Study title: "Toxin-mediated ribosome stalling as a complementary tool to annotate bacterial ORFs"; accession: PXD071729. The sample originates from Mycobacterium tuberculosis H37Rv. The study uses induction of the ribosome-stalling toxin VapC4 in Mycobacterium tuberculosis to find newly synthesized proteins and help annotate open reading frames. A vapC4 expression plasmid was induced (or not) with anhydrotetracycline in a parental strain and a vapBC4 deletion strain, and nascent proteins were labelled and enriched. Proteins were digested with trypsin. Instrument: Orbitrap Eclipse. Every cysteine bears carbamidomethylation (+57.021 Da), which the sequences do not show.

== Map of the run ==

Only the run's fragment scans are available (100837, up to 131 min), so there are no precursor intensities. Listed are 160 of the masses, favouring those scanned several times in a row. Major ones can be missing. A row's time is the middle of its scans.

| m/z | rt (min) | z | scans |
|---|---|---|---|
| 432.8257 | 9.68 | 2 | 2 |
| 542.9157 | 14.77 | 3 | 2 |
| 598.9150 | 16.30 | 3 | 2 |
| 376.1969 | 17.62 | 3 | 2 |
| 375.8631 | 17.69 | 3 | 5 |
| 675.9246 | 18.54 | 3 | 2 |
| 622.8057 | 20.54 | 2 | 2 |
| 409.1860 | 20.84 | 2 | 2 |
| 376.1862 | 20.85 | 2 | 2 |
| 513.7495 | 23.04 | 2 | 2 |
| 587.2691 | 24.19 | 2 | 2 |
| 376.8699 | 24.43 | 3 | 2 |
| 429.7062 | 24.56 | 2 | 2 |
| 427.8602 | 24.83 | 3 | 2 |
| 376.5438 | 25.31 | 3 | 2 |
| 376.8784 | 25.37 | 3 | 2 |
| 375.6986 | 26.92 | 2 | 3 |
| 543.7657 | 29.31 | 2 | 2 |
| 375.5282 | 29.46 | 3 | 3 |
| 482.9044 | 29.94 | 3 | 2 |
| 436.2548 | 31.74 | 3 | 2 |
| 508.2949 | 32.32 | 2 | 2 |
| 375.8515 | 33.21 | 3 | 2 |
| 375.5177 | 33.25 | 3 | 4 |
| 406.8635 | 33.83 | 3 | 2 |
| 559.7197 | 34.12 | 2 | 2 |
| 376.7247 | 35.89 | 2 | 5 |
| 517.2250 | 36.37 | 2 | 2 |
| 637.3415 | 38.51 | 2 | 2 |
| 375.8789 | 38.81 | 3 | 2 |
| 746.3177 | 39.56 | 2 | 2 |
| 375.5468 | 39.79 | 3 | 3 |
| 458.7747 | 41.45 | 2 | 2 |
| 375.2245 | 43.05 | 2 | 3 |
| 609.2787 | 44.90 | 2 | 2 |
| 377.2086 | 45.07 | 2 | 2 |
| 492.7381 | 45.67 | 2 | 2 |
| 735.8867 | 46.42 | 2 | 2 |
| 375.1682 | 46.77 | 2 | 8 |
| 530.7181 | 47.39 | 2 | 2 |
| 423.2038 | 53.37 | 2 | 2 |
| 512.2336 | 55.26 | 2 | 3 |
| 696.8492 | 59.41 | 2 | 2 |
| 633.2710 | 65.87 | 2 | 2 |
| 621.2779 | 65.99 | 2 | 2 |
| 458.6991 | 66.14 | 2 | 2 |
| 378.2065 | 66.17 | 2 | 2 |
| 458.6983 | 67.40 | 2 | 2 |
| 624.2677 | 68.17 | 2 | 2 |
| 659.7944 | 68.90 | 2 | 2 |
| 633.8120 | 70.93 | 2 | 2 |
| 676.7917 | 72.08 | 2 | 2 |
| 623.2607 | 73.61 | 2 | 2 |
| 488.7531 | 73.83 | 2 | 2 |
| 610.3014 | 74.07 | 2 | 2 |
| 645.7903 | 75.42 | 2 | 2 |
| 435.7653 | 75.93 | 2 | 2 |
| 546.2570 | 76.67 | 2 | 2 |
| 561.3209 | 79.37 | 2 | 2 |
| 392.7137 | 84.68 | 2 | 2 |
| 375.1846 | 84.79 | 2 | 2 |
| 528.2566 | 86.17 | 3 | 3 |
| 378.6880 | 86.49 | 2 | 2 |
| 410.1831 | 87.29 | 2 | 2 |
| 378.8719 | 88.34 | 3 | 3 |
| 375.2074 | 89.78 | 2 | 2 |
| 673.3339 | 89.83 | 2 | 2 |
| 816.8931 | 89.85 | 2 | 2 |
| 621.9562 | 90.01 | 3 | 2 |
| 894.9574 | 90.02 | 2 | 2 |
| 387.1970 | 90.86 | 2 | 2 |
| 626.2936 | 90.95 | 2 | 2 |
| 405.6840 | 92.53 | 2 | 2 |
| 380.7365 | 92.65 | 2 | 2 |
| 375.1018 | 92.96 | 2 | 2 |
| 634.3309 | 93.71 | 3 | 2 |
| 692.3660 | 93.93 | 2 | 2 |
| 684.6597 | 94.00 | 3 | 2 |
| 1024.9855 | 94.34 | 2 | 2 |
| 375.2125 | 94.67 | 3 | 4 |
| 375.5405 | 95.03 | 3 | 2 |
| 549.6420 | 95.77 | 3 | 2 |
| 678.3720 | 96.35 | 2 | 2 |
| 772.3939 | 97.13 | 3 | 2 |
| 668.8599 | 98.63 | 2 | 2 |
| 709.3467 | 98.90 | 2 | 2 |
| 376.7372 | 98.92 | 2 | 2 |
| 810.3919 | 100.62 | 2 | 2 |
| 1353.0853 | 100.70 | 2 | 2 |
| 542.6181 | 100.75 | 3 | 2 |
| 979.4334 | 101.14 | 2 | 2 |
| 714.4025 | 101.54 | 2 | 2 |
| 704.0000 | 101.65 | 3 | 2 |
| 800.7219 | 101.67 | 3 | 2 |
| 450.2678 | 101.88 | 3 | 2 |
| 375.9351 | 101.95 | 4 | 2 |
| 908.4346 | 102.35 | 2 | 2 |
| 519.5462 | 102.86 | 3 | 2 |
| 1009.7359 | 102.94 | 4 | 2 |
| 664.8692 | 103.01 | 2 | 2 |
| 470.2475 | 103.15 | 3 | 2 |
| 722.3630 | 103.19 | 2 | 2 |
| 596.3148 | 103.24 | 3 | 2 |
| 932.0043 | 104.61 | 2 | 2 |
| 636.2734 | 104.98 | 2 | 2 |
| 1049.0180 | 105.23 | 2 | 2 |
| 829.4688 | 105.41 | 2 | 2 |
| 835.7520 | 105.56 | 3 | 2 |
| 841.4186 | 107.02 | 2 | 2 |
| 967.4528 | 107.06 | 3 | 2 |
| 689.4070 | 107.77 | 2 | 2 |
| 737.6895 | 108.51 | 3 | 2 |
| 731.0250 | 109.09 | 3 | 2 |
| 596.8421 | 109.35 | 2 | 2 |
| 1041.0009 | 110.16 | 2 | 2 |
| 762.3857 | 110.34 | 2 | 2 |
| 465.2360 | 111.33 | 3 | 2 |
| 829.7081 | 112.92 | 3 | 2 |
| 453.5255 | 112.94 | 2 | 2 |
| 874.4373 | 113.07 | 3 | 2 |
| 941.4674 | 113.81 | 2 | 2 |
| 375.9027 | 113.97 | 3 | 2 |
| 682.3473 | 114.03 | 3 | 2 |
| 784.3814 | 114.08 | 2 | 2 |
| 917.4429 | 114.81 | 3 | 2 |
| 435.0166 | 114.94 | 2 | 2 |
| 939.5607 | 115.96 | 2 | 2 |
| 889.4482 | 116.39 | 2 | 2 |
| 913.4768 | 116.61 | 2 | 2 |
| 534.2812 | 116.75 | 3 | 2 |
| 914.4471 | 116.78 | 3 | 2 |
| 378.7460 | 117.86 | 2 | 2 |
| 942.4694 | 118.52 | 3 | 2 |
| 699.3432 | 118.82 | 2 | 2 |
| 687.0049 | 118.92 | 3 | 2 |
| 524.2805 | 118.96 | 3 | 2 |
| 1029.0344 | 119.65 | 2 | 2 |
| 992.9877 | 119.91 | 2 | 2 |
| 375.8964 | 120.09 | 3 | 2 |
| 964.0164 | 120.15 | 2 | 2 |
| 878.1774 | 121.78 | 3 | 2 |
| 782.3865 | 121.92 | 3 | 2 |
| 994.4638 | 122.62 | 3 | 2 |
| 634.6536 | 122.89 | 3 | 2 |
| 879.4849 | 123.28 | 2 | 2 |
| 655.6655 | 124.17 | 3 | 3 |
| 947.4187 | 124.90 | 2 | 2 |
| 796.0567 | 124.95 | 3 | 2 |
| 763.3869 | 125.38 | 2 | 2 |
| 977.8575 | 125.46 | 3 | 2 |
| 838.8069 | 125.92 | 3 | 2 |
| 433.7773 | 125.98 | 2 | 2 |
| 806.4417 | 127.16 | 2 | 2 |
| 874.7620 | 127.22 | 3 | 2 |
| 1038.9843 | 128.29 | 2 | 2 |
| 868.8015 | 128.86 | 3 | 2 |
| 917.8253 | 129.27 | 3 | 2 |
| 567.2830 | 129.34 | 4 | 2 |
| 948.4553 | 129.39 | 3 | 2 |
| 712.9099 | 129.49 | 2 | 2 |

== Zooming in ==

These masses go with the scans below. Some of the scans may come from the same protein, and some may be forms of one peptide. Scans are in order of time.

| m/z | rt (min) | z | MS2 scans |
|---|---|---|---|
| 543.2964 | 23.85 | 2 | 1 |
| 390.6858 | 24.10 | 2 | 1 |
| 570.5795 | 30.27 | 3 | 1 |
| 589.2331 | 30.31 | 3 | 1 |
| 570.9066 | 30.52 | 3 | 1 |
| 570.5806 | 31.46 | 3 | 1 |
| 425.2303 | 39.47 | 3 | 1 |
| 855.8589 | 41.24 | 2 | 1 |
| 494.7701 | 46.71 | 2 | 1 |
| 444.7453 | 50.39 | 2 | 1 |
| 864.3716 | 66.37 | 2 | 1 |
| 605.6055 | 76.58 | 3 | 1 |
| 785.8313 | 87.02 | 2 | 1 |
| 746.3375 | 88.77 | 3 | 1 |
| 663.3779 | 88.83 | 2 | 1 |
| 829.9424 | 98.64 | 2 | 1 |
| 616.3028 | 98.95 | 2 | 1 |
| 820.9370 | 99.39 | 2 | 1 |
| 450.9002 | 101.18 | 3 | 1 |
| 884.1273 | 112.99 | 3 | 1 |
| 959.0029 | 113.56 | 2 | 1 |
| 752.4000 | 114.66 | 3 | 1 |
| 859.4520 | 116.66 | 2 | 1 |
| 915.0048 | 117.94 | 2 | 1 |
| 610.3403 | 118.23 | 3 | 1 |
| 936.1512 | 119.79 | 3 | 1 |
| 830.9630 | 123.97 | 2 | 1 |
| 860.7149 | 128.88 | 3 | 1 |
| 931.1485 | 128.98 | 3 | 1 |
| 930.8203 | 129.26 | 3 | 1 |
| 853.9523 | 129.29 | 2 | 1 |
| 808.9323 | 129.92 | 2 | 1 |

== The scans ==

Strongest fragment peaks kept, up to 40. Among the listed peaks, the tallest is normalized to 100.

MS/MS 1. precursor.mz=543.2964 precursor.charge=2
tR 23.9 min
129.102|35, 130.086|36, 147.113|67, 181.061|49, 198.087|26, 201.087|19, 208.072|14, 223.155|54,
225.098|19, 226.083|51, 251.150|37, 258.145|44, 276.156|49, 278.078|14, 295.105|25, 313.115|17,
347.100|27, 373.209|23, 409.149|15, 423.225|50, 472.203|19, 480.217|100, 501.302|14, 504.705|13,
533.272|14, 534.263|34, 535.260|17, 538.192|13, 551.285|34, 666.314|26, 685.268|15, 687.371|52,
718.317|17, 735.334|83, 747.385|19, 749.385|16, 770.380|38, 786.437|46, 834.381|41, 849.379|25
Matched peaks: y1 +K = 147.113; y2 +E = 276.156; y3 +P = 373.209; y4 +K = 501.302; y6 +AD = 687.371; y7 +V = 786.437; b2 +EA = 201.087; y1-H2O = 129.102; y1-NH3 = 130.086; y2-H2O = 258.145
Ranked matches:
  EAVVADKPEK (very strong, 99%)

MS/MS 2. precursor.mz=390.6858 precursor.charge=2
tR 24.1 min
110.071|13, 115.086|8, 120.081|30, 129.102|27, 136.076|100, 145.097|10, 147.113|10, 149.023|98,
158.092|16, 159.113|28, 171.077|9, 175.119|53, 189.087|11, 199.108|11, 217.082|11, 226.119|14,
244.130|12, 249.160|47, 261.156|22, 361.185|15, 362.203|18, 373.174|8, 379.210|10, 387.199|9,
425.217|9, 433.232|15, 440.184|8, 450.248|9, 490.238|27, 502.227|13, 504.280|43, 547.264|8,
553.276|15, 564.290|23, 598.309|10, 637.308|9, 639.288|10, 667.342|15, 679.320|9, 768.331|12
Matched peaks: y1 +R = 175.119; y3 +GF = 379.210; y4 +A = 450.248; y5 +N = 564.290; y6 +D = 679.320; b2 +TD = 217.082; y1-NH3 = 158.092; y5-NH3 = 547.264; a2 = 189.087; immonium F = 120.081
Ranked matches:
  TDNAGFR (very strong, 98%)

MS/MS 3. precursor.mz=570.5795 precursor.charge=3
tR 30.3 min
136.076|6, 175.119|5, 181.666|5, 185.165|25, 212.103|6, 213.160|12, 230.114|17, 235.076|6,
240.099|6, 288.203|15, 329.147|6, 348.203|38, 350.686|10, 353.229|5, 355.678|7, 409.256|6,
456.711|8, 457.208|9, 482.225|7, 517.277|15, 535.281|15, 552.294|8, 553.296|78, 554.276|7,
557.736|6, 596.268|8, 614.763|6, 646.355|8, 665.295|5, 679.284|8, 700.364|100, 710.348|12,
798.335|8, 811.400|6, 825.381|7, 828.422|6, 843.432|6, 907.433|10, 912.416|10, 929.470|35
Matched peaks: y5 = 710.348; y5²⁺ = 355.678; y6 +D = 825.381; y7 +S = 912.416; y7²⁺ = 456.711; y9²⁺ +SD = 557.736; y10²⁺ +N = 614.763; y11²⁺ +E = 679.284; b2 +QE[Dehydrated] = 240.099; b4 +IE = 482.225; b5 +N = 596.268; b7 +SD = 798.335; b6-H2O = 665.295; a2 = 212.103; immonium Y = 136.076
Ranked matches:
  QE[Dehydrated]IENSDSDYDREK (moderate, 80%)
  QEIE[Dehydrated]NSDSDYDREK (very weak, 5%)

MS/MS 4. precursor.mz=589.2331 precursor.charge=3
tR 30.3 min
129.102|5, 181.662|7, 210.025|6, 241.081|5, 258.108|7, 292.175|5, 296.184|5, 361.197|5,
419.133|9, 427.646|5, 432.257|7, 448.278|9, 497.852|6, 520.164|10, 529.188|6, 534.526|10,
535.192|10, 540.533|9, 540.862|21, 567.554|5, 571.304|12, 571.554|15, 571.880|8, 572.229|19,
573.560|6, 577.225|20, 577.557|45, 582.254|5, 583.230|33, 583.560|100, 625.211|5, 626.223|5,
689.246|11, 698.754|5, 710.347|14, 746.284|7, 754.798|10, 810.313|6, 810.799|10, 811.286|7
Matched peaks: y3 +REK = 432.257; y5 +YD = 710.347; y12²⁺ = 754.798; b2 +QE = 258.108; y1-H2O = 129.102; y10-NH3²⁺ = 625.211; y11-H2O²⁺ = 689.246; y12-NH3²⁺ = 746.284; y13-H2O²⁺ = 810.313; y13-NH3²⁺ = 810.799; b2-NH3 = 241.081; prec-H2O³⁺ = 583.230; prec-NH3³⁺ = 583.560
Ranked matches:
  QEIENSDSDYDREK plus a calcium ion in place of two protons (+37.947 Da), site not determined (weak, 40%)

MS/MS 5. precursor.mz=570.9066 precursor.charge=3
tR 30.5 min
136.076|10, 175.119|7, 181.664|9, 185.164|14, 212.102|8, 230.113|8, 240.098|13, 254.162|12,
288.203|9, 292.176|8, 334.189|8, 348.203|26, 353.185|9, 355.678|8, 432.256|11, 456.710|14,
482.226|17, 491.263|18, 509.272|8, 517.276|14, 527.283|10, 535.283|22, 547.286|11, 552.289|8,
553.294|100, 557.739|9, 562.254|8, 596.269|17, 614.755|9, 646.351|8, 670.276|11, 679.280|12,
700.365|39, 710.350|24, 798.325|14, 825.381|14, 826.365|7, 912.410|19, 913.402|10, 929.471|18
Matched peaks: y3 +REK = 432.256; y4 +D = 547.286; y5 +Y = 710.350; y5²⁺ = 355.678; y6 +D = 825.381; y7 +S = 912.410; y7²⁺ = 456.710; y9²⁺ +SD = 557.739; y10²⁺ +N = 614.755; y11²⁺ +E = 679.280; y11-H2O²⁺ = 670.276; immonium Y = 136.076
Ranked matches:
  [Gln->pyro-Glu]-QEIENSDSDYDREK (very strong, 99%)

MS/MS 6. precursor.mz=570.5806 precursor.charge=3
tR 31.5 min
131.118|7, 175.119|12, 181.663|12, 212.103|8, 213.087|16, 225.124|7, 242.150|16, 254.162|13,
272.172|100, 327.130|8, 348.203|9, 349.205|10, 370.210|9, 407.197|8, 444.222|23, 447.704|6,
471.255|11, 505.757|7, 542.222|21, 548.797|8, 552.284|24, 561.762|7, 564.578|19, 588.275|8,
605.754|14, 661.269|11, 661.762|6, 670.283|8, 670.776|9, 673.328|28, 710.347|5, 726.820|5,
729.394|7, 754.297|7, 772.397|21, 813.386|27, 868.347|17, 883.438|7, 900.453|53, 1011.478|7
Matched peaks: y5 = 710.347; y7²⁺ +S[Dehydrated]D = 447.704; y10²⁺ +NSD = 605.754; y11²⁺ +E = 670.283; y12²⁺ +I = 726.820; y11-H2O²⁺ = 661.269; y11-NH3²⁺ = 661.762; b8-NH3 = 868.347; prec-H2O³⁺ = 564.578
Ranked matches:
  QEIENSDS[Dehydrated]DYDREK (very weak, 20%)
  QEIENSDSD[Dehydrated]YDREK (very weak, 15%)

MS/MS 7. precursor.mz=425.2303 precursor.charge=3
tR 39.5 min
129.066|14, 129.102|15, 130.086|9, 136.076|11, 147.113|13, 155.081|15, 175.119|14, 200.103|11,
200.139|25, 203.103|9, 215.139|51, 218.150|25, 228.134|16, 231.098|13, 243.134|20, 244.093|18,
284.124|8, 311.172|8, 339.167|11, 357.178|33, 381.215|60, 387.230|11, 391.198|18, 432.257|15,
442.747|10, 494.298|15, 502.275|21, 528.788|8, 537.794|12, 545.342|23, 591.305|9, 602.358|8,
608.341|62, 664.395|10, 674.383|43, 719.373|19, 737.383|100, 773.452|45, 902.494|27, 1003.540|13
Matched peaks: y1 +R = 175.119; y3 +KE = 432.257; y4 +L = 545.342; y5 +E = 674.383; y6 +V = 773.452; y6²⁺ = 387.230; y7 +E = 902.494; y8 +T = 1003.540; y8²⁺ = 502.275; y9²⁺ +A = 537.794; b2 +AG = 129.066; b3 +A = 200.103; y7-H2O²⁺ = 442.747; y9-H2O²⁺ = 528.788
Ranked matches:
  AGAATEVELKER (very strong, 99%)
Further peaks fit a co-eluting peptide: IENIYAK/2 at m/z 425.74, with y1 = 147.113; y2 = 218.150; b2 = 243.134; b3 = 357.178; y3 = 381.215; y4 = 494.298; y5 = 608.341; y6 = 737.383

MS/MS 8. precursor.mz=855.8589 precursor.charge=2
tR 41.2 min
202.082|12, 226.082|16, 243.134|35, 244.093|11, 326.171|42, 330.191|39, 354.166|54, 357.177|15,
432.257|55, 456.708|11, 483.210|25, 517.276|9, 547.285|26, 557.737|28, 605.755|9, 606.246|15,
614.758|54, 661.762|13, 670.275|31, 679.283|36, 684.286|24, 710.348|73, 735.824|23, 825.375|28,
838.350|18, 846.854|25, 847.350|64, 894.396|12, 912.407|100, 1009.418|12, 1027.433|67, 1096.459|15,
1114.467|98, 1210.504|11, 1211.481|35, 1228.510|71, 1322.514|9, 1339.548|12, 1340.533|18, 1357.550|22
Same neutral mass as scan 5, in a different charge state, but 11 min later. The peaks in common include scan 5's y4, y5, y6, y7, y7²⁺, y9²⁺, y10²⁺ and y11²⁺.
Matched peaks: y3 +REK = 432.257; y4 +D = 547.285; y5 +Y = 710.348; y6 +D = 825.375; y7 +S = 912.407; y7²⁺ = 456.708; y8 +D = 1027.433; y9 +S = 1114.467; y9²⁺ = 557.737; y10 +N = 1228.510; y10²⁺ = 614.758; y11 +E = 1357.550; y11²⁺ = 679.283; y12²⁺ +I = 735.824; b3 +[Gln->pyro-Glu]-QEI = 354.166; b4 +E = 483.210; b6 +NS = 684.286; y7-H2O = 894.396; y8-H2O = 1009.418; y9-H2O = 1096.459; y10-H2O = 1210.504; y10-NH3 = 1211.481; y10-H2O²⁺ = 605.755; y10-NH3²⁺ = 606.246; y11-H2O = 1339.548; y11-NH3 = 1340.533; y11-H2O²⁺ = 670.275; a3 = 326.171; prec-H2O²⁺ = 846.854; prec-NH3²⁺ = 847.350; int NS = 202.082; int EN-H2O = 226.082; int EI = 243.134; int EN = 244.093; int IEN = 357.177
Ranked matches:
  [Gln->pyro-Glu]-QEIENSDSDYDREK (very strong, 99%)

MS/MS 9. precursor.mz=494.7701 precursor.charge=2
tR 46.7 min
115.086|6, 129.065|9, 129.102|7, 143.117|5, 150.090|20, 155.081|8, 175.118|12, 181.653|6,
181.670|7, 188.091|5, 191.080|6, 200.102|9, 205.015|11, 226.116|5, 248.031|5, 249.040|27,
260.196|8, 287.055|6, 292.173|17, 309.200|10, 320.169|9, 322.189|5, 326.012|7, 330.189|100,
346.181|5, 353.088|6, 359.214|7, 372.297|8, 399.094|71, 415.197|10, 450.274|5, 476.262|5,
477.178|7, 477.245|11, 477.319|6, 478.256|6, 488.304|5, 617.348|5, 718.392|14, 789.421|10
Against scan 7, the neutral mass is about 285.14 Da lighter. The peaks in common include that scan's b2 and b3. Moved by the same mass: scan 7's y4 to 260.196 (y2 here), y6 to 488.304 (y4 here), y7 to 617.348 (y5 here), y8 to 718.392 (y6 here).
Matched peaks: y2 +LK = 260.196; y4 +VE = 488.304; y5 +E = 617.348; y6 +T = 718.392; b2 +AG = 129.065; b3 +A = 200.102; y1-H2O = 129.102
Ranked matches:
  AGAATEVELK (strong, 90%)

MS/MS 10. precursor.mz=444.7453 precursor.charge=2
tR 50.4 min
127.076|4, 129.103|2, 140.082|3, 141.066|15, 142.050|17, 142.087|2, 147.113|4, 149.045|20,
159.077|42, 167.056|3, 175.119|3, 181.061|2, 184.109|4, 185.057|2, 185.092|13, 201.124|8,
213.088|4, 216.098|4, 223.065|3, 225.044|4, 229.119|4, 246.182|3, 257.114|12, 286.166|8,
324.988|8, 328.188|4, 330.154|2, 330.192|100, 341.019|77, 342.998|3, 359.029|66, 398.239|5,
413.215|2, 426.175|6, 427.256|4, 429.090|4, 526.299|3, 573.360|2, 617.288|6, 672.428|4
Matched peaks: y1 +K = 147.113; y4 +PPG = 398.239; b2 +DL = 229.119; b3 +V = 328.188; y1-H2O = 129.103; a2 = 201.124
Ranked matches:
  DLVYPPGK (strong, 90%)

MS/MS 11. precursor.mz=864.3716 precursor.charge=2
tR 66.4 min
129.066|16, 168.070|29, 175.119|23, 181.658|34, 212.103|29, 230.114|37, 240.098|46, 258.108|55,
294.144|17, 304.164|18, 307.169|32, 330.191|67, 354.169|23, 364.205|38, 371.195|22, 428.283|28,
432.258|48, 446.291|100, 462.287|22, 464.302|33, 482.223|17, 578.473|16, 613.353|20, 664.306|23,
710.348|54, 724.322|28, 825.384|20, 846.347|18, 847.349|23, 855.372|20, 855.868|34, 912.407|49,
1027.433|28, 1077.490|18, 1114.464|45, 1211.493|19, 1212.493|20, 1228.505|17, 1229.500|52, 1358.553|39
Against scan 8, this peptide measures about 17.03 Da heavier. The peaks in common include that scan's y3, y5, y6, y7, y8, y9 and y10. Moved by the same mass: scan 8's b3 to 371.195.
Matched peaks: y3 +REK = 432.258; y5 +YD = 710.348; y6 +D = 825.384; y7 +S = 912.407; y8 +D = 1027.433; y9 +S = 1114.464; y10 +N = 1228.505; b2 +QE = 258.108; b3 +I = 371.195; y10-NH3 = 1211.493; b2-H2O = 240.098; b3-NH3 = 354.169; b4-H2O = 482.223; a2 = 230.114; prec-H2O²⁺ = 855.372; prec-NH3²⁺ = 855.868; y10-NH3 iso1 = 1212.493
Ranked matches:
  QEIENSDSDYDREK (very strong, 99%)

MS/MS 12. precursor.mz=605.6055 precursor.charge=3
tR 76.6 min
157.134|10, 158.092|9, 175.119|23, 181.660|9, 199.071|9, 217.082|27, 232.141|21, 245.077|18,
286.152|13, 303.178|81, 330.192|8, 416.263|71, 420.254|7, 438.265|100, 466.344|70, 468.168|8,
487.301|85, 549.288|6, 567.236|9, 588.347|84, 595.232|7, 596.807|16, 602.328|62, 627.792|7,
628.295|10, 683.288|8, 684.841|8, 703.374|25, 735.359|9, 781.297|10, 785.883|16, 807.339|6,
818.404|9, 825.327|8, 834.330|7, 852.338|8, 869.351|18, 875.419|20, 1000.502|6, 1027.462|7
Matched peaks: y1 +R = 175.119; y2 +G = 232.141; y3 +A = 303.178; y4 +I = 416.263; y5 +A = 487.301; y6 +D = 602.328; y7 +T = 703.374; y8 +D = 818.404; y9 +G = 875.419; b2 +DE = 245.077; b8 = 869.351; y1-NH3 = 158.092; y3-NH3 = 286.152; a2 = 217.082
Ranked matches:
  DETTIVEGAGDTDAIAGR and an aluminium ion in place of three protons (+23.958 Da), position not fixed by the fragments (strong, 90%)

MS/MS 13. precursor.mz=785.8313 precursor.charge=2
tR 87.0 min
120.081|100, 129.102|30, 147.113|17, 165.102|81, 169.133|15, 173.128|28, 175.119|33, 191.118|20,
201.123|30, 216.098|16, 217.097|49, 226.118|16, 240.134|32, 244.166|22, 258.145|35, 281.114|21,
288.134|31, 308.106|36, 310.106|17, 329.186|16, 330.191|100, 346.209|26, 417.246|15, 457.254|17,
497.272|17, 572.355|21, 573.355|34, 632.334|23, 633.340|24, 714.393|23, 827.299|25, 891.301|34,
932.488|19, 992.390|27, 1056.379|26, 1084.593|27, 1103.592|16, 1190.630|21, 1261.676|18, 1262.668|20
Matched peaks: y2 +DF = 281.114; y11 = 1056.379; b2 +EK = 258.145; b3 +A = 329.186; b2-H2O = 240.134; b5-H2O = 497.272; immonium F = 120.081
Ranked matches:
  EKASVPGGGDM[Oxidation]GGMDF (weak, 45%)
  EKASVPGGGDMGGM[Oxidation]DF (weak, 45%)

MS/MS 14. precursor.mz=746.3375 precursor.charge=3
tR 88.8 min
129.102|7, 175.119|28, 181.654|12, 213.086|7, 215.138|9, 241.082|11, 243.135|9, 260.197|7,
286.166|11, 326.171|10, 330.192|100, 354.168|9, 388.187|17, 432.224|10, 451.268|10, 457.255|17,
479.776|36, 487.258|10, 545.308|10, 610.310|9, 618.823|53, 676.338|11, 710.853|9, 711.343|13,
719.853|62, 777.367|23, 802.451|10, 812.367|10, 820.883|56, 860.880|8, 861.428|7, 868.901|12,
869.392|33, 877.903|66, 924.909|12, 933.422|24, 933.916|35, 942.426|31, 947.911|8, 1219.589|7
Against scan 8, this peptide measures about 526.29 Da heavier. The peaks in common include that scan's b3. Shifted by that mass, divided by the ion's charge: that scan's y7²⁺ to 719.853 (y11²⁺ here), y9²⁺ to 820.883 (y13²⁺ here), y10²⁺ to 877.903 (y14²⁺ here), y11²⁺ to 942.426 (y15²⁺ here).
Matched peaks: y1 +R = 175.119; y3 +QE = 432.224; y4 +L = 545.308; y6 +EK = 802.451; y7²⁺ +R = 479.776; y9²⁺ +YD = 618.823; y10²⁺ +D = 676.338; y11²⁺ +S = 719.853; y12²⁺ +D = 777.367; y13²⁺ +S = 820.883; y14²⁺ +N = 877.903; y15²⁺ +E = 942.426; b2 +[Gln->pyro-Glu]-QE = 241.082; b3 +I = 354.168; y9-NH3²⁺ = 610.310; y11-H2O²⁺ = 710.853; y11-NH3²⁺ = 711.343; y13-NH3²⁺ = 812.367; y14-H2O²⁺ = 868.901; y14-NH3²⁺ = 869.392; y15-H2O²⁺ = 933.422; y15-NH3²⁺ = 933.916; a2 = 213.086; a3 = 326.171; int EI-CO = 215.138; int EI = 243.135
Ranked matches:
  [Gln->pyro-Glu]-QEIENSDSDYDREKLQER (very strong, 99%)

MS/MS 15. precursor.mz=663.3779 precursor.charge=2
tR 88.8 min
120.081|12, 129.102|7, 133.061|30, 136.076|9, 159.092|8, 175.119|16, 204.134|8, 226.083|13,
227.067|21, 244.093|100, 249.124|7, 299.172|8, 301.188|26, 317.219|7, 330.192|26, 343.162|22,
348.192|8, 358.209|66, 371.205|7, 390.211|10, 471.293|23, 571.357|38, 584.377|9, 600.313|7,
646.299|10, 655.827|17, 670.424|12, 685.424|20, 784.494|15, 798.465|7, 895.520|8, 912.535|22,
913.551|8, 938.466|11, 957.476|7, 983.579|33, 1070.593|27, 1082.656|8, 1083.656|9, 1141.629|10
Matched peaks: y2 +GK = 204.134; y3 +P = 301.188; y4 +G = 358.209; y5 +I = 471.293; y6 +L = 584.377; y7 +T = 685.424; y8 +V = 784.494; y11 +VAQ = 1082.656; b2 +DQ = 244.093; b3 +V = 343.162; y1-H2O = 129.102; y9-NH3 = 895.520; b2-H2O = 226.083; b2-NH3 = 227.067; int QVA = 299.172; y11 iso1 = 1083.656
Ranked matches:
  DQVAQVTLIGPGK (very strong, 99%)
Further peaks fit a co-eluting peptide: WASANQVPVVTR/2 at m/z 664.36, with y1 = 175.119; y5 = 571.357; y6 = 670.424; y10 = 1070.593; y11 = 1141.629

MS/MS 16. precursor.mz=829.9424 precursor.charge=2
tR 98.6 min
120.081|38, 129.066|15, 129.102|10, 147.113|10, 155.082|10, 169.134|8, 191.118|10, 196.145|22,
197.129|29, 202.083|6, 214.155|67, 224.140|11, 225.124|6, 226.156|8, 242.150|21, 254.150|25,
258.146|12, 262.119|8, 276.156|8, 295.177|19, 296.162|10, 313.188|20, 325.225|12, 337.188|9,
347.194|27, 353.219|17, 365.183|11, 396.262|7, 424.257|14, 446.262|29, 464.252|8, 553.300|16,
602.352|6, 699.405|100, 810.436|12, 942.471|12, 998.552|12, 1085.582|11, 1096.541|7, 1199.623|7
Matched peaks: y1 +K = 147.113; y2 +E = 276.156; y3 +A = 347.194; y4 +V = 446.262; y6 +GV = 602.352; y7 +P = 699.405; y10 +GLE = 998.552; y11 +S = 1085.582; y12 +N = 1199.623; b2 +QI = 242.150; b3 +A = 313.188; y1-H2O = 129.102; y2-H2O = 258.146; y8-H2O = 810.436; b2-H2O = 224.140; b2-NH3 = 225.124; b3-H2O = 295.177; b3-NH3 = 296.162; b9-H2O = 942.471; b11-H2O = 1096.541; a2 = 214.155; int PG = 155.082; int NS = 202.083; int PGV = 254.150; int FN = 262.119; int PGVV = 353.219; int PGVVA = 424.257; int PGVVAE = 553.300; immonium F = 120.081
Ranked matches:
  QIAFNSGLEPGVVAEK (very strong, 99%)

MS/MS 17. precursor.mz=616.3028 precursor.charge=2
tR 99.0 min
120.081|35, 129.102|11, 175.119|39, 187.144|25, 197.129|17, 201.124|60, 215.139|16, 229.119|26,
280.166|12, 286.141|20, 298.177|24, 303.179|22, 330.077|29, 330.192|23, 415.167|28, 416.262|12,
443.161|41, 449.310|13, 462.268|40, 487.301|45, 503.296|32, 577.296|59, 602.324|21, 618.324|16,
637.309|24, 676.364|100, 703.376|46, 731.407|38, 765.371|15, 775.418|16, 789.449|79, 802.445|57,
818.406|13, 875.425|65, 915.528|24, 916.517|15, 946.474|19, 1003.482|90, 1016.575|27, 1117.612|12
Compared with scan 12, the neutral mass is about 583.20 Da lighter. Shared peaks include scan 12's y1, y3, y4, y5, y6, y7, y8 and y9. Shifted by that mass: that scan's b8 to 286.141 (b3 here).
Matched peaks: y1 +R = 175.119; y3 +AG = 303.179; y4 +I = 416.262; y5 +A = 487.301; y6 +D = 602.324; y7 +T = 703.376; y8 +D = 818.406; y9 +G = 875.425; y11 +GA = 1003.482; b2 +VE = 229.119; b3 +G = 286.141; a2 = 201.124
Ranked matches:
  VEGAGDTDAIAGR (very strong, 99%)

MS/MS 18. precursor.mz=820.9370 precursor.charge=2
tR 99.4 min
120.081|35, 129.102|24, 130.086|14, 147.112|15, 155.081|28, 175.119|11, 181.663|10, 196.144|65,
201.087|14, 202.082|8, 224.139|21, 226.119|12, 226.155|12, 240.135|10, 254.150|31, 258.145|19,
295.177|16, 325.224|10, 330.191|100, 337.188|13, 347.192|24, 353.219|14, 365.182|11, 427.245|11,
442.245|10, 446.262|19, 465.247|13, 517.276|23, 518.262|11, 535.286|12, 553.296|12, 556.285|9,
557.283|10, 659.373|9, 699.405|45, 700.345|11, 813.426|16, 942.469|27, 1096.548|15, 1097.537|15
Matched peaks: y1 +K = 147.112; y3 +AE = 347.192; y4 +V = 446.262; y7 +PGV = 699.405; b9 = 942.469; b11 +PG = 1096.548; y1-H2O = 129.102; y1-NH3 = 130.086; y2-H2O = 258.145; b2-H2O = 224.139; b3-H2O = 295.177; b4-H2O = 442.245; b5-H2O = 556.285; b7-H2O = 700.345; b8-H2O = 813.426; int PGV = 254.150; int PGVV = 353.219; int E[Dehydrated]PGV = 365.182; int PGVVAE = 553.296; immonium F = 120.081
Ranked matches:
  QIAFNSGLE[Dehydrated]PGVVAEK (very weak, 25%)
  QIAFNS[Dehydrated]GLEPGVVAEK (very weak, 10%)

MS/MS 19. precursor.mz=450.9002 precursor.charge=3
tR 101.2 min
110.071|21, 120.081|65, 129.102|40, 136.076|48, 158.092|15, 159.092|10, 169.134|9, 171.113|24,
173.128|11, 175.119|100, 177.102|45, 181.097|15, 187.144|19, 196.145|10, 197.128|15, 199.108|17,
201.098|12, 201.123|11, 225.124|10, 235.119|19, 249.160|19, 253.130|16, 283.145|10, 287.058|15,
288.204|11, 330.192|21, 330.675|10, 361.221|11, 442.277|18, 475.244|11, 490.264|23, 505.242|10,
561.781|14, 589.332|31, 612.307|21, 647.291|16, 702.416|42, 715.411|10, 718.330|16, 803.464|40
Matched peaks: nothing assigned
Ranked matches: unidentified

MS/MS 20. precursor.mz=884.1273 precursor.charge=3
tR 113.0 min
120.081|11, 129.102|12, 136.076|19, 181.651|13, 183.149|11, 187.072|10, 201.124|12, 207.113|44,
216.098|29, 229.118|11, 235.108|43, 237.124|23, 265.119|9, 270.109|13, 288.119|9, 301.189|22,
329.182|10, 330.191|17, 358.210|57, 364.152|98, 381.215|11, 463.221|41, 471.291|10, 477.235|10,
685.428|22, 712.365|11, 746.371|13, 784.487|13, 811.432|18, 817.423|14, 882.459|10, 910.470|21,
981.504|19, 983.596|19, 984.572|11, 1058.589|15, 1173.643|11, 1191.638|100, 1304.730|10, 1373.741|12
Matched peaks: y3 +PGK = 301.189; y4 +G = 358.210; y5 +I = 471.291; y7 +TL = 685.428; y8 +V = 784.487; y10 +AQ = 983.596; b2 +GE = 187.072; b3 +T = 288.119; y1-H2O = 129.102; b3-H2O = 270.109; int QVT = 329.182; immonium Y = 136.076
Ranked matches:
  GETYESVTVETKDQVAQVTLIGPGK picked at isotope +1 (strong, 90%)

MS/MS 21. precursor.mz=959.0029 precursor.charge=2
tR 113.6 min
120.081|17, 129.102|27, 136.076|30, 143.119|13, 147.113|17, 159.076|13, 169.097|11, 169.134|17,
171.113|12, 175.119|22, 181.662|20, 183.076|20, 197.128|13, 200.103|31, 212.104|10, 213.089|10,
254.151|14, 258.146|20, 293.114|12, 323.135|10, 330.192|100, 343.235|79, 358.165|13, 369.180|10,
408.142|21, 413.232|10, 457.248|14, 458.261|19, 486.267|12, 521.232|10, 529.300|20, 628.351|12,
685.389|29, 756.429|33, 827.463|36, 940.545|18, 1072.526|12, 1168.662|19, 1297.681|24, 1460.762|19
Matched peaks: y1 +K = 147.113; y3 +PV = 343.235; y4 +D = 458.261; y5 +A = 529.300; y7 +GV = 685.389; y8 +A = 756.429; y9 +A = 827.463; y10 +L = 940.545; y12 +DL = 1168.662; y14 +YE = 1460.762; b2 +AQ = 200.103; b5 +TGV = 457.248; y1-H2O = 129.102; b2-NH3 = 183.076; b10-H2O = 1072.526; int VA-CO = 143.119; int TG = 159.076; int PV-CO = 169.134; int VA = 171.113; int PV = 197.128; int DP = 213.089; int TGV = 258.146; int YE = 293.114; int YED = 408.142; immonium Y = 136.076
Ranked matches:
  AQTGVYEDLLAAGVADPVK (very strong, 99%)

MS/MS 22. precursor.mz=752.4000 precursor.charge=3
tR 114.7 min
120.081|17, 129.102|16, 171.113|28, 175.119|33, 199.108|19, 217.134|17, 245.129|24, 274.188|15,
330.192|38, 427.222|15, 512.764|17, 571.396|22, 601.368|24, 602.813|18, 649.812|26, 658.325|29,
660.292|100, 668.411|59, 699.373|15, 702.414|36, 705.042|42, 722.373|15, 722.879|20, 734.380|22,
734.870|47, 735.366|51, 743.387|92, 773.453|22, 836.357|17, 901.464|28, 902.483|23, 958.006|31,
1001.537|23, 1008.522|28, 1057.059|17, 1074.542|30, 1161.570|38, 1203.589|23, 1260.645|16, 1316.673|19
Matched peaks: y6 = 601.368; y7 +T = 702.414; y8 +A = 773.453; y11 +GDE = 1074.542; y12 +E = 1203.589; y13 +L = 1316.673; y14²⁺ +K = 722.879; y17²⁺ +DEL = 901.464; y18²⁺ +L = 958.006; y19²⁺ +T = 1008.522; y20²⁺ +P = 1057.059; y20³⁺ = 705.042; y1-H2O = 129.102; int PTLD = 427.222
Ranked matches:
  AAPTLDELKLEGDEATGANIVK (very strong, 99%)

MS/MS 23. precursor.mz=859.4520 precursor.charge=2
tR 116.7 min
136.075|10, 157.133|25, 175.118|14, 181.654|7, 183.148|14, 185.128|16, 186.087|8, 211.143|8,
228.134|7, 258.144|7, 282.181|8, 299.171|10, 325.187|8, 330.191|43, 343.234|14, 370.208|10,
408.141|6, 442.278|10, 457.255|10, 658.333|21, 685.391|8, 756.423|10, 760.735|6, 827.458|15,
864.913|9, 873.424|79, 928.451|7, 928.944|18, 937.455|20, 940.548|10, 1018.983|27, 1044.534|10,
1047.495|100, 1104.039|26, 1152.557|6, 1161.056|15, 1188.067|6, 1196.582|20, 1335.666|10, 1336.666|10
Against scan 21, the neutral mass is about 199.10 Da lighter. Shared peaks include scan 21's y3, y7, y8, y9 and y10. Moved by the same mass: that scan's b5 to 258.144 (b3 here).
Matched peaks: y3 +PVK = 343.234; y7 = 685.391; y8 +A = 756.423; y9 +A = 827.458; y10 +L = 940.548; b3 +TGV = 258.144; y8-NH3²⁺ = 370.208; b8-H2O = 873.424; int AGV = 228.134; int AAGV = 299.171; int YED = 408.141; immonium Y = 136.075
Ranked matches:
  TGVYEDLLAAGVADPVK (strong, 85%)

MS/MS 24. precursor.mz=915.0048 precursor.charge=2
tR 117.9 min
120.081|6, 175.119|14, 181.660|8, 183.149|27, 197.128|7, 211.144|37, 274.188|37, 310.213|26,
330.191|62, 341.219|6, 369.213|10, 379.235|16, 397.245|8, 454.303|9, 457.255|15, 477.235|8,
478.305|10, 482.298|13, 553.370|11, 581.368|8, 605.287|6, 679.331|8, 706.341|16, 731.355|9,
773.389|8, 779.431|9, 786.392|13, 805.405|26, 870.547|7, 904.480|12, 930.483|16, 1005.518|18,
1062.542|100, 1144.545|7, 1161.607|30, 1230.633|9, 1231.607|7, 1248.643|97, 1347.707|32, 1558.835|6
Matched peaks: y1 +R = 175.119; y2 +V = 274.188; y5 +SED = 605.287; y6 +T = 706.341; y7 +V = 805.405; y8 +V = 904.480; y9 +T = 1005.518; y10 +G = 1062.542; y11 +V = 1161.607; y12 +S = 1248.643; y13 +V = 1347.707; y15²⁺ +PL = 779.431; b4 = 369.213; b5 +L = 482.298; b6 +V = 581.368; y12-H2O = 1230.633; y12-NH3 = 1231.607; a4 = 341.219; a5 = 454.303; a6 = 553.370; int LP-CO = 183.149; int LP = 211.144; int PLV = 310.213; int PLVS = 397.245
Ranked matches:
  TGLPLVSVGTVVTSEDVR (very strong, 99%)

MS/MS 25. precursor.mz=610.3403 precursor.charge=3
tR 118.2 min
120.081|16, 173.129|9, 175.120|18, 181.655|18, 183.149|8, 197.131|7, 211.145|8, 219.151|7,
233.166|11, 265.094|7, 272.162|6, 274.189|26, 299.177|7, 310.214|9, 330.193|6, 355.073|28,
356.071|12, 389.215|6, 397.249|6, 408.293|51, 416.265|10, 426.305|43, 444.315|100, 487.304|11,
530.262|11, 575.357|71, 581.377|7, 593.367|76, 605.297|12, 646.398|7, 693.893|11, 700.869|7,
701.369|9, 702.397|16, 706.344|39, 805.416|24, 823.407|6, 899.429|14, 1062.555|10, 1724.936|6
The same neutral mass as scan 24, in a different charge state and at about the same time. Recurring here: scan 24's b6, y1, y2, y5, y6, y7 and y10.
Matched peaks: y1 +R = 175.120; y2 +V = 274.189; y3 +D = 389.215; y5 +SE = 605.297; y6 +T = 706.344; y7 +V = 805.416; y10 +GTV = 1062.555; b3 +TGL = 272.162; b6 +PLV = 581.377
Ranked matches:
  TGLPLVSVGTVVTSEDVR (very strong, 99%)

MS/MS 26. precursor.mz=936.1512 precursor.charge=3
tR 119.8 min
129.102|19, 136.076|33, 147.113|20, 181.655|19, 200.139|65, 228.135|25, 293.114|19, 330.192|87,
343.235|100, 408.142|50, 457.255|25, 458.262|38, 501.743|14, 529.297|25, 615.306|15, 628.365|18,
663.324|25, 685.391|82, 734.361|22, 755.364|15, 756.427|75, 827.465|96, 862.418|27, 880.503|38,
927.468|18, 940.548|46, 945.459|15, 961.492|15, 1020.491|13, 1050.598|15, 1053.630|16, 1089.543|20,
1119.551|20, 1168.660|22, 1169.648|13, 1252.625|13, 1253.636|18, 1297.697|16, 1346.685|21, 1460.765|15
Compared with scan 21, this peptide measures about 889.44 Da heavier. Shared peaks include that scan's y4, y5, y7, y8, y9, y10, y12 and y14. Moved by the same mass: that scan's b2 to 1089.543 (b11 here), b5 to 1346.685 (b14 here).
Matched peaks: y1 +K = 147.113; y3 +PV = 343.235; y4 +D = 458.262; y5 +A = 529.297; y6 +V = 628.365; y7 +G = 685.391; y8 +A = 756.427; y9 +A = 827.465; y10 +L = 940.548; y11 +L = 1053.630; y12 +D = 1168.660; y13 +E = 1297.697; y14 +Y = 1460.765; b2 +NL = 228.135; b7 = 663.324; b10 +LNA = 961.492; b11 +Q = 1089.543; b14 +TGV = 1346.685; y1-H2O = 129.102; b13-H2O²⁺ = 615.306; a2 = 200.139; int YE = 293.114; int YED = 408.142; immonium Y = 136.076
Ranked matches:
  NLPAGH[Oxidation]GLNAQTGVYEDLLAAGVADPVK (weak, 55%)
  NLP[Oxidation]AGHGLNAQTGVYEDLLAAGVADPVK (very weak, 20%)

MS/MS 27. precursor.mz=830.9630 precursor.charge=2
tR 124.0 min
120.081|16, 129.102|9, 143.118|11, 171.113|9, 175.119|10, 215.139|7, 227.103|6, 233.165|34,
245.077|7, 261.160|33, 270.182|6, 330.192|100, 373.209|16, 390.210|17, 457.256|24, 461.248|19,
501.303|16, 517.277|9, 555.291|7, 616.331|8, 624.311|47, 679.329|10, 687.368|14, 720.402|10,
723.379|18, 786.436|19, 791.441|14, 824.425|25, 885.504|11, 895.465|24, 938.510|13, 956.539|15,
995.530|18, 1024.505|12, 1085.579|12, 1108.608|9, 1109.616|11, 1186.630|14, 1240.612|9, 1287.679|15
Against scan 1, the neutral mass is about 575.33 Da heavier. Shared peaks include scan 1's y3, y4, y6 and y7.
Matched peaks: y3 +PEK = 373.209; y4 +K = 501.303; y5 +D = 616.331; y6 +A = 687.368; y7 +V = 786.436; y8 +V = 885.504; y9 +A = 956.539; y10 +E = 1085.579; y11 +T = 1186.630; y12 +T = 1287.679; b2 +LF = 261.160; y1-H2O = 129.102; a2 = 233.165; int AVV = 270.182; immonium F = 120.081
Ranked matches:
  LFLTTEAVVADKPEK (very strong, 99%)

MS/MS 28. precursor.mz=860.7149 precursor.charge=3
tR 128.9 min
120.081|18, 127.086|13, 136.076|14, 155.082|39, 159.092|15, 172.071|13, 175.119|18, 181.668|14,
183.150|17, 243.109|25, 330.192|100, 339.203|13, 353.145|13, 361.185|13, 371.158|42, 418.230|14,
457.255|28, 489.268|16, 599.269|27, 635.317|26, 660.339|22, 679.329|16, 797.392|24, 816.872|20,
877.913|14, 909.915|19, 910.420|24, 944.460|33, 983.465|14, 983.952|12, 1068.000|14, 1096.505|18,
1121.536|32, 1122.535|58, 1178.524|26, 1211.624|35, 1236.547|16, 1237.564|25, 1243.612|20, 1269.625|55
Matched peaks: y1 +R = 175.119; y3 +AD = 361.185; y6 +ALD = 660.339; y7 +H = 797.392; y8 +F = 944.460; y11 +PEV = 1269.625; y11²⁺ = 635.317; y14²⁺ +SEM[Oxidation] = 816.872; y15²⁺ +W = 909.915; b2 +GN = 172.071; b3 +A = 243.109; y15-CH4SO²⁺ = 877.913; immonium F = 120.081; immonium W = 159.092; y15²⁺ iso1 = 910.420
Ranked matches:
  GNAM[Oxidation]GPAFWSEM[Oxidation]PEVFHALDADR (strong, 90%)

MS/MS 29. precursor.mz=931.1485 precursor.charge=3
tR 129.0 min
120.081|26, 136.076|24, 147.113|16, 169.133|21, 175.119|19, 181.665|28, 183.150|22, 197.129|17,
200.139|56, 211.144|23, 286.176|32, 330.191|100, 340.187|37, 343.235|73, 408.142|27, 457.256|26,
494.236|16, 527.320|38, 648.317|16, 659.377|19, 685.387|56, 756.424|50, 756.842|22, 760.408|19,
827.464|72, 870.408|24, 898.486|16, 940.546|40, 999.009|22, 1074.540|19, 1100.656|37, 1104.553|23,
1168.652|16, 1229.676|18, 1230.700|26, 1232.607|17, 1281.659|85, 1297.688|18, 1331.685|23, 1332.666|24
Matched peaks: y1 +K = 147.113; y3 +PV = 343.235; y7 = 685.387; y8 +A = 756.424; y9 +A = 827.464; y10 +L = 940.546; y11²⁺ +L = 527.320; y12 +D = 1168.652; y13 +E = 1297.688; b8 = 760.408; b11 +N[Deamidated]AQ = 1074.540; b13 +TG = 1232.607; b14 +V = 1331.685; a2 = 200.139; int PV-CO = 169.133; int LP-CO = 183.150; int PV = 197.129; int LP = 211.144; int YED = 408.142; immonium Y = 136.076
Ranked matches:
  NLPAGHGLN[Deamidated]AQTGVYEDLLAAGVADPVK (weak, 40%)
  N[Deamidated]LPAGHGLNAQTGVYEDLLAAGVADPVK (very weak, 25%)
  NLPAGHGLNAQ[Deamidated]TGVYEDLLAAGVADPVK (very weak, 20%)

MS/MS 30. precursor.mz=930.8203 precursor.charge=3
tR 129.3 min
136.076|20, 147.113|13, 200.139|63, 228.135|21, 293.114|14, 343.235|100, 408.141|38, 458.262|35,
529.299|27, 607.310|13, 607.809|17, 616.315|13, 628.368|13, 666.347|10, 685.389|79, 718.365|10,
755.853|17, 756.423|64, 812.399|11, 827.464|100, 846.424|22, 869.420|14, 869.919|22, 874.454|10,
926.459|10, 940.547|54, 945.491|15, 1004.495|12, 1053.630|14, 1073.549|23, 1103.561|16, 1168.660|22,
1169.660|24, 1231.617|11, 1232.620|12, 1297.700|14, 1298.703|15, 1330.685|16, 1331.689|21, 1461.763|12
Relative to scan 21, this peptide measures about 873.45 Da heavier. Shared peaks include that scan's y3, y4, y5, y7, y8, y9, y10 and y12. Shifted by that mass: scan 21's b2 to 1073.549 (b11 here), b5 to 1330.685 (b14 here).
Matched peaks: y1 +K = 147.113; y3 +PV = 343.235; y4 +D = 458.262; y5 +A = 529.299; y6 +V = 628.368; y7 +G = 685.389; y8 +A = 756.423; y9 +A = 827.464; y10 +L = 940.547; y11 +L = 1053.630; y12 +D = 1168.660; y13 +E = 1297.700; b2 +NL = 228.135; b9 = 874.454; b10 +A = 945.491; b11 +Q = 1073.549; b13 +TG = 1231.617; b13²⁺ = 616.315; b14 +V = 1330.685; b17²⁺ +YED = 869.420; b13-H2O²⁺ = 607.310; a2 = 200.139; int YE = 293.114; int YED = 408.141; immonium Y = 136.076; b13-H2O²⁺ iso1 = 607.809; b17²⁺ iso1 = 869.919; y12 iso1 = 1169.660; b13 iso1 = 1232.620; y13 iso1 = 1298.703; b14 iso1 = 1331.689
Ranked matches:
  NLPAGHGLNAQTGVYEDLLAAGVADPVK (very strong, 99%)

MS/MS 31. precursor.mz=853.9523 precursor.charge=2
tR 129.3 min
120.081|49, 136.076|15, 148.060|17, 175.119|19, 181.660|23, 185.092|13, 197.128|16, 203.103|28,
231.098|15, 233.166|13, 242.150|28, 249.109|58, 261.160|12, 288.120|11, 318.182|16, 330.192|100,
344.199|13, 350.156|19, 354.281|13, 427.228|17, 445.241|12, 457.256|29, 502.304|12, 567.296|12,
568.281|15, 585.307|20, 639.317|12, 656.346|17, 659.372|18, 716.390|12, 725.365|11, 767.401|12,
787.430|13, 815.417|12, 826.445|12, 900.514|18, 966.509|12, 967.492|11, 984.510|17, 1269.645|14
Matched peaks: y1 +E = 148.060; y2 +T = 249.109; y3 +T = 350.156; b6 = 585.307; b7 +A = 656.346; b11 = 984.510; y2-H2O = 231.098; b6-H2O = 567.296; b6-NH3 = 568.281; b7-NH3 = 639.317; b8-H2O = 725.365; b11-H2O = 966.509; b11-NH3 = 967.492; int IAG = 242.150; int GLF = 318.182; int ALQN = 427.228; immonium F = 120.081
Ranked matches:
  SALQNAASIAGLFLTTE (strong, 90%)

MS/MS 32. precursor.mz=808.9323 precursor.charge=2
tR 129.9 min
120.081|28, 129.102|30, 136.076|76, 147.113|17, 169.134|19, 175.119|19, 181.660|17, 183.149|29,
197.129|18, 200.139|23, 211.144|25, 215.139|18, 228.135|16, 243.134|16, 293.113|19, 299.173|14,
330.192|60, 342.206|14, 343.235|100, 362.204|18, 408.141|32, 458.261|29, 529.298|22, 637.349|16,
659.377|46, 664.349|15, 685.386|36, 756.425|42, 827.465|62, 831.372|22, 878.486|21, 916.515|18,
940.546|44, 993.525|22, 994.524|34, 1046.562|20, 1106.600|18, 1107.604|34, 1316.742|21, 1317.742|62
Relative to scan 23, the neutral mass is about 101.04 Da lighter. Recurring here: that scan's y3, y7, y8, y9 and y10.
Matched peaks: y1 +K = 147.113; y3 +PV = 343.235; y4 +D = 458.261; y5 +A = 529.298; y7 +GV = 685.386; y8 +A = 756.425; y9 +A = 827.465; y10 +L = 940.546; a2 = 129.102; int AGV = 228.135; int AAGV = 299.173; int YED = 408.141; immonium Y = 136.076
Ranked matches:
  GVYEDLLAAGVADPVK (very strong, 99%)

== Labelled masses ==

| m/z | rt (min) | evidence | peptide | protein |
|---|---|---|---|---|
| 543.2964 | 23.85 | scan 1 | EAVVADKPEK | groEL2 |
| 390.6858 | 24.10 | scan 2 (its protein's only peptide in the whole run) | TDNAGFR | upp (rests on one peptide) |
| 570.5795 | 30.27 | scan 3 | QE[Dehydrated]IENSDSDYDREK (site uncertain) | groEL2 |
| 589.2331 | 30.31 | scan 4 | QEIENSDSDYDREK with a calcium ion in place of two protons (+37.947 Da); the site is not settled (only a guess) | groEL2, if the peptide is right |
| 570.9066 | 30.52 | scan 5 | [Gln->pyro-Glu]-QEIENSDSDYDREK | groEL2 |
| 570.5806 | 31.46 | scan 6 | QEIENSDS[Dehydrated]DYDREK (only a guess) | groEL2, if the peptide is right |
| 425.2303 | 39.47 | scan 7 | AGAATEVELKER | groEL2 |
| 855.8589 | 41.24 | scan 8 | [Gln->pyro-Glu]-QEIENSDSDYDREK | groEL2 |
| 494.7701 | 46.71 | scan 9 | AGAATEVELK | groEL2 |
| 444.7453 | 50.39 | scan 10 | DLVYPPGK | endopeptidase La (O53340) |
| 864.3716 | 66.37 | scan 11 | QEIENSDSDYDREK | groEL2 |
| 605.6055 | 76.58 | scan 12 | DETTIVEGAGDTDAIAGR and an aluminium ion in place of three protons (+23.958 Da), position not fixed by the fragments | groEL2 |
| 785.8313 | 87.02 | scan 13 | EKASVPGGGDM[Oxidation]GGMDF (site uncertain) | groEL2 |
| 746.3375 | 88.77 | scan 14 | [Gln->pyro-Glu]-QEIENSDSDYDREKLQER | groEL2 |
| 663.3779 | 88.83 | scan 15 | DQVAQVTLIGPGK | echA21 |
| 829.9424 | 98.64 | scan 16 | QIAFNSGLEPGVVAEK | groEL2 |
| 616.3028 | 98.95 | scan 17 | VEGAGDTDAIAGR | groEL2 |
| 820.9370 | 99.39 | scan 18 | QIAFNSGLE[Dehydrated]PGVVAEK (only a guess) | groEL2, if the peptide is right |
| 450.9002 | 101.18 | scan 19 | not assigned | - |
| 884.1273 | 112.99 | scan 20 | GETYESVTVETKDQVAQVTLIGPGK picked at isotope +1 | echA21 |
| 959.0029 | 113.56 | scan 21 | AQTGVYEDLLAAGVADPVK | groEL2 |
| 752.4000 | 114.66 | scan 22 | AAPTLDELKLEGDEATGANIVK | groEL2 |
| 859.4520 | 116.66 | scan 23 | TGVYEDLLAAGVADPVK | groEL2 |
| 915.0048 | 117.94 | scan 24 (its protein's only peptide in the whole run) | TGLPLVSVGTVVTSEDVR | vapB29 (rests on one peptide) |
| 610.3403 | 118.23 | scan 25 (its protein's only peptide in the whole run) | TGLPLVSVGTVVTSEDVR | vapB29 (rests on one peptide) |
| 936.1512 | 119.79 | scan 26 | NLPAGH[Oxidation]GLNAQTGVYEDLLAAGVADPVK (uncertain) | groEL2, if the peptide is right |
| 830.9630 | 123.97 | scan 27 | LFLTTEAVVADKPEK | groEL2 |
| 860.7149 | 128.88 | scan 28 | GNAM[Oxidation]GPAFWSEM[Oxidation]PEVFHALDADR | echA21 |
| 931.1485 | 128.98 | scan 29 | NLPAGHGLN[Deamidated]AQTGVYEDLLAAGVADPVK (site uncertain) | groEL2 |
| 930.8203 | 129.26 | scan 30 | NLPAGHGLNAQTGVYEDLLAAGVADPVK | groEL2 |
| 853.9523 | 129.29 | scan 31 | SALQNAASIAGLFLTTE | groEL2 |
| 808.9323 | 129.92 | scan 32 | GVYEDLLAAGVADPVK | groEL2 |

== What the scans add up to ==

- Scans 1, 3, 5, 7, 8, 9, 11, 12, 13, 14, 16, 17, 21, 22, 23, 27, 29, 30, 31 and 32: 16 peptides of Chaperonin GroEL 2 (groEL2, P9WPE7). These scans cover residues 326-343, 349-366, 379-390, 420-441, 450-465, 468-495 and 499-540 of its 540 residues. Scans 4, 6, 18 and 26 may belong here too.
- Scans 15, 20 and 28: 3 peptides of Possible enoyl-CoA hydratase EchA21 (Enoyl hydrase) (Unsaturated acyl-CoA hydratase) (Crotonase) (echA21, P75019). These scans cover residues 2-49 of its 274 residues.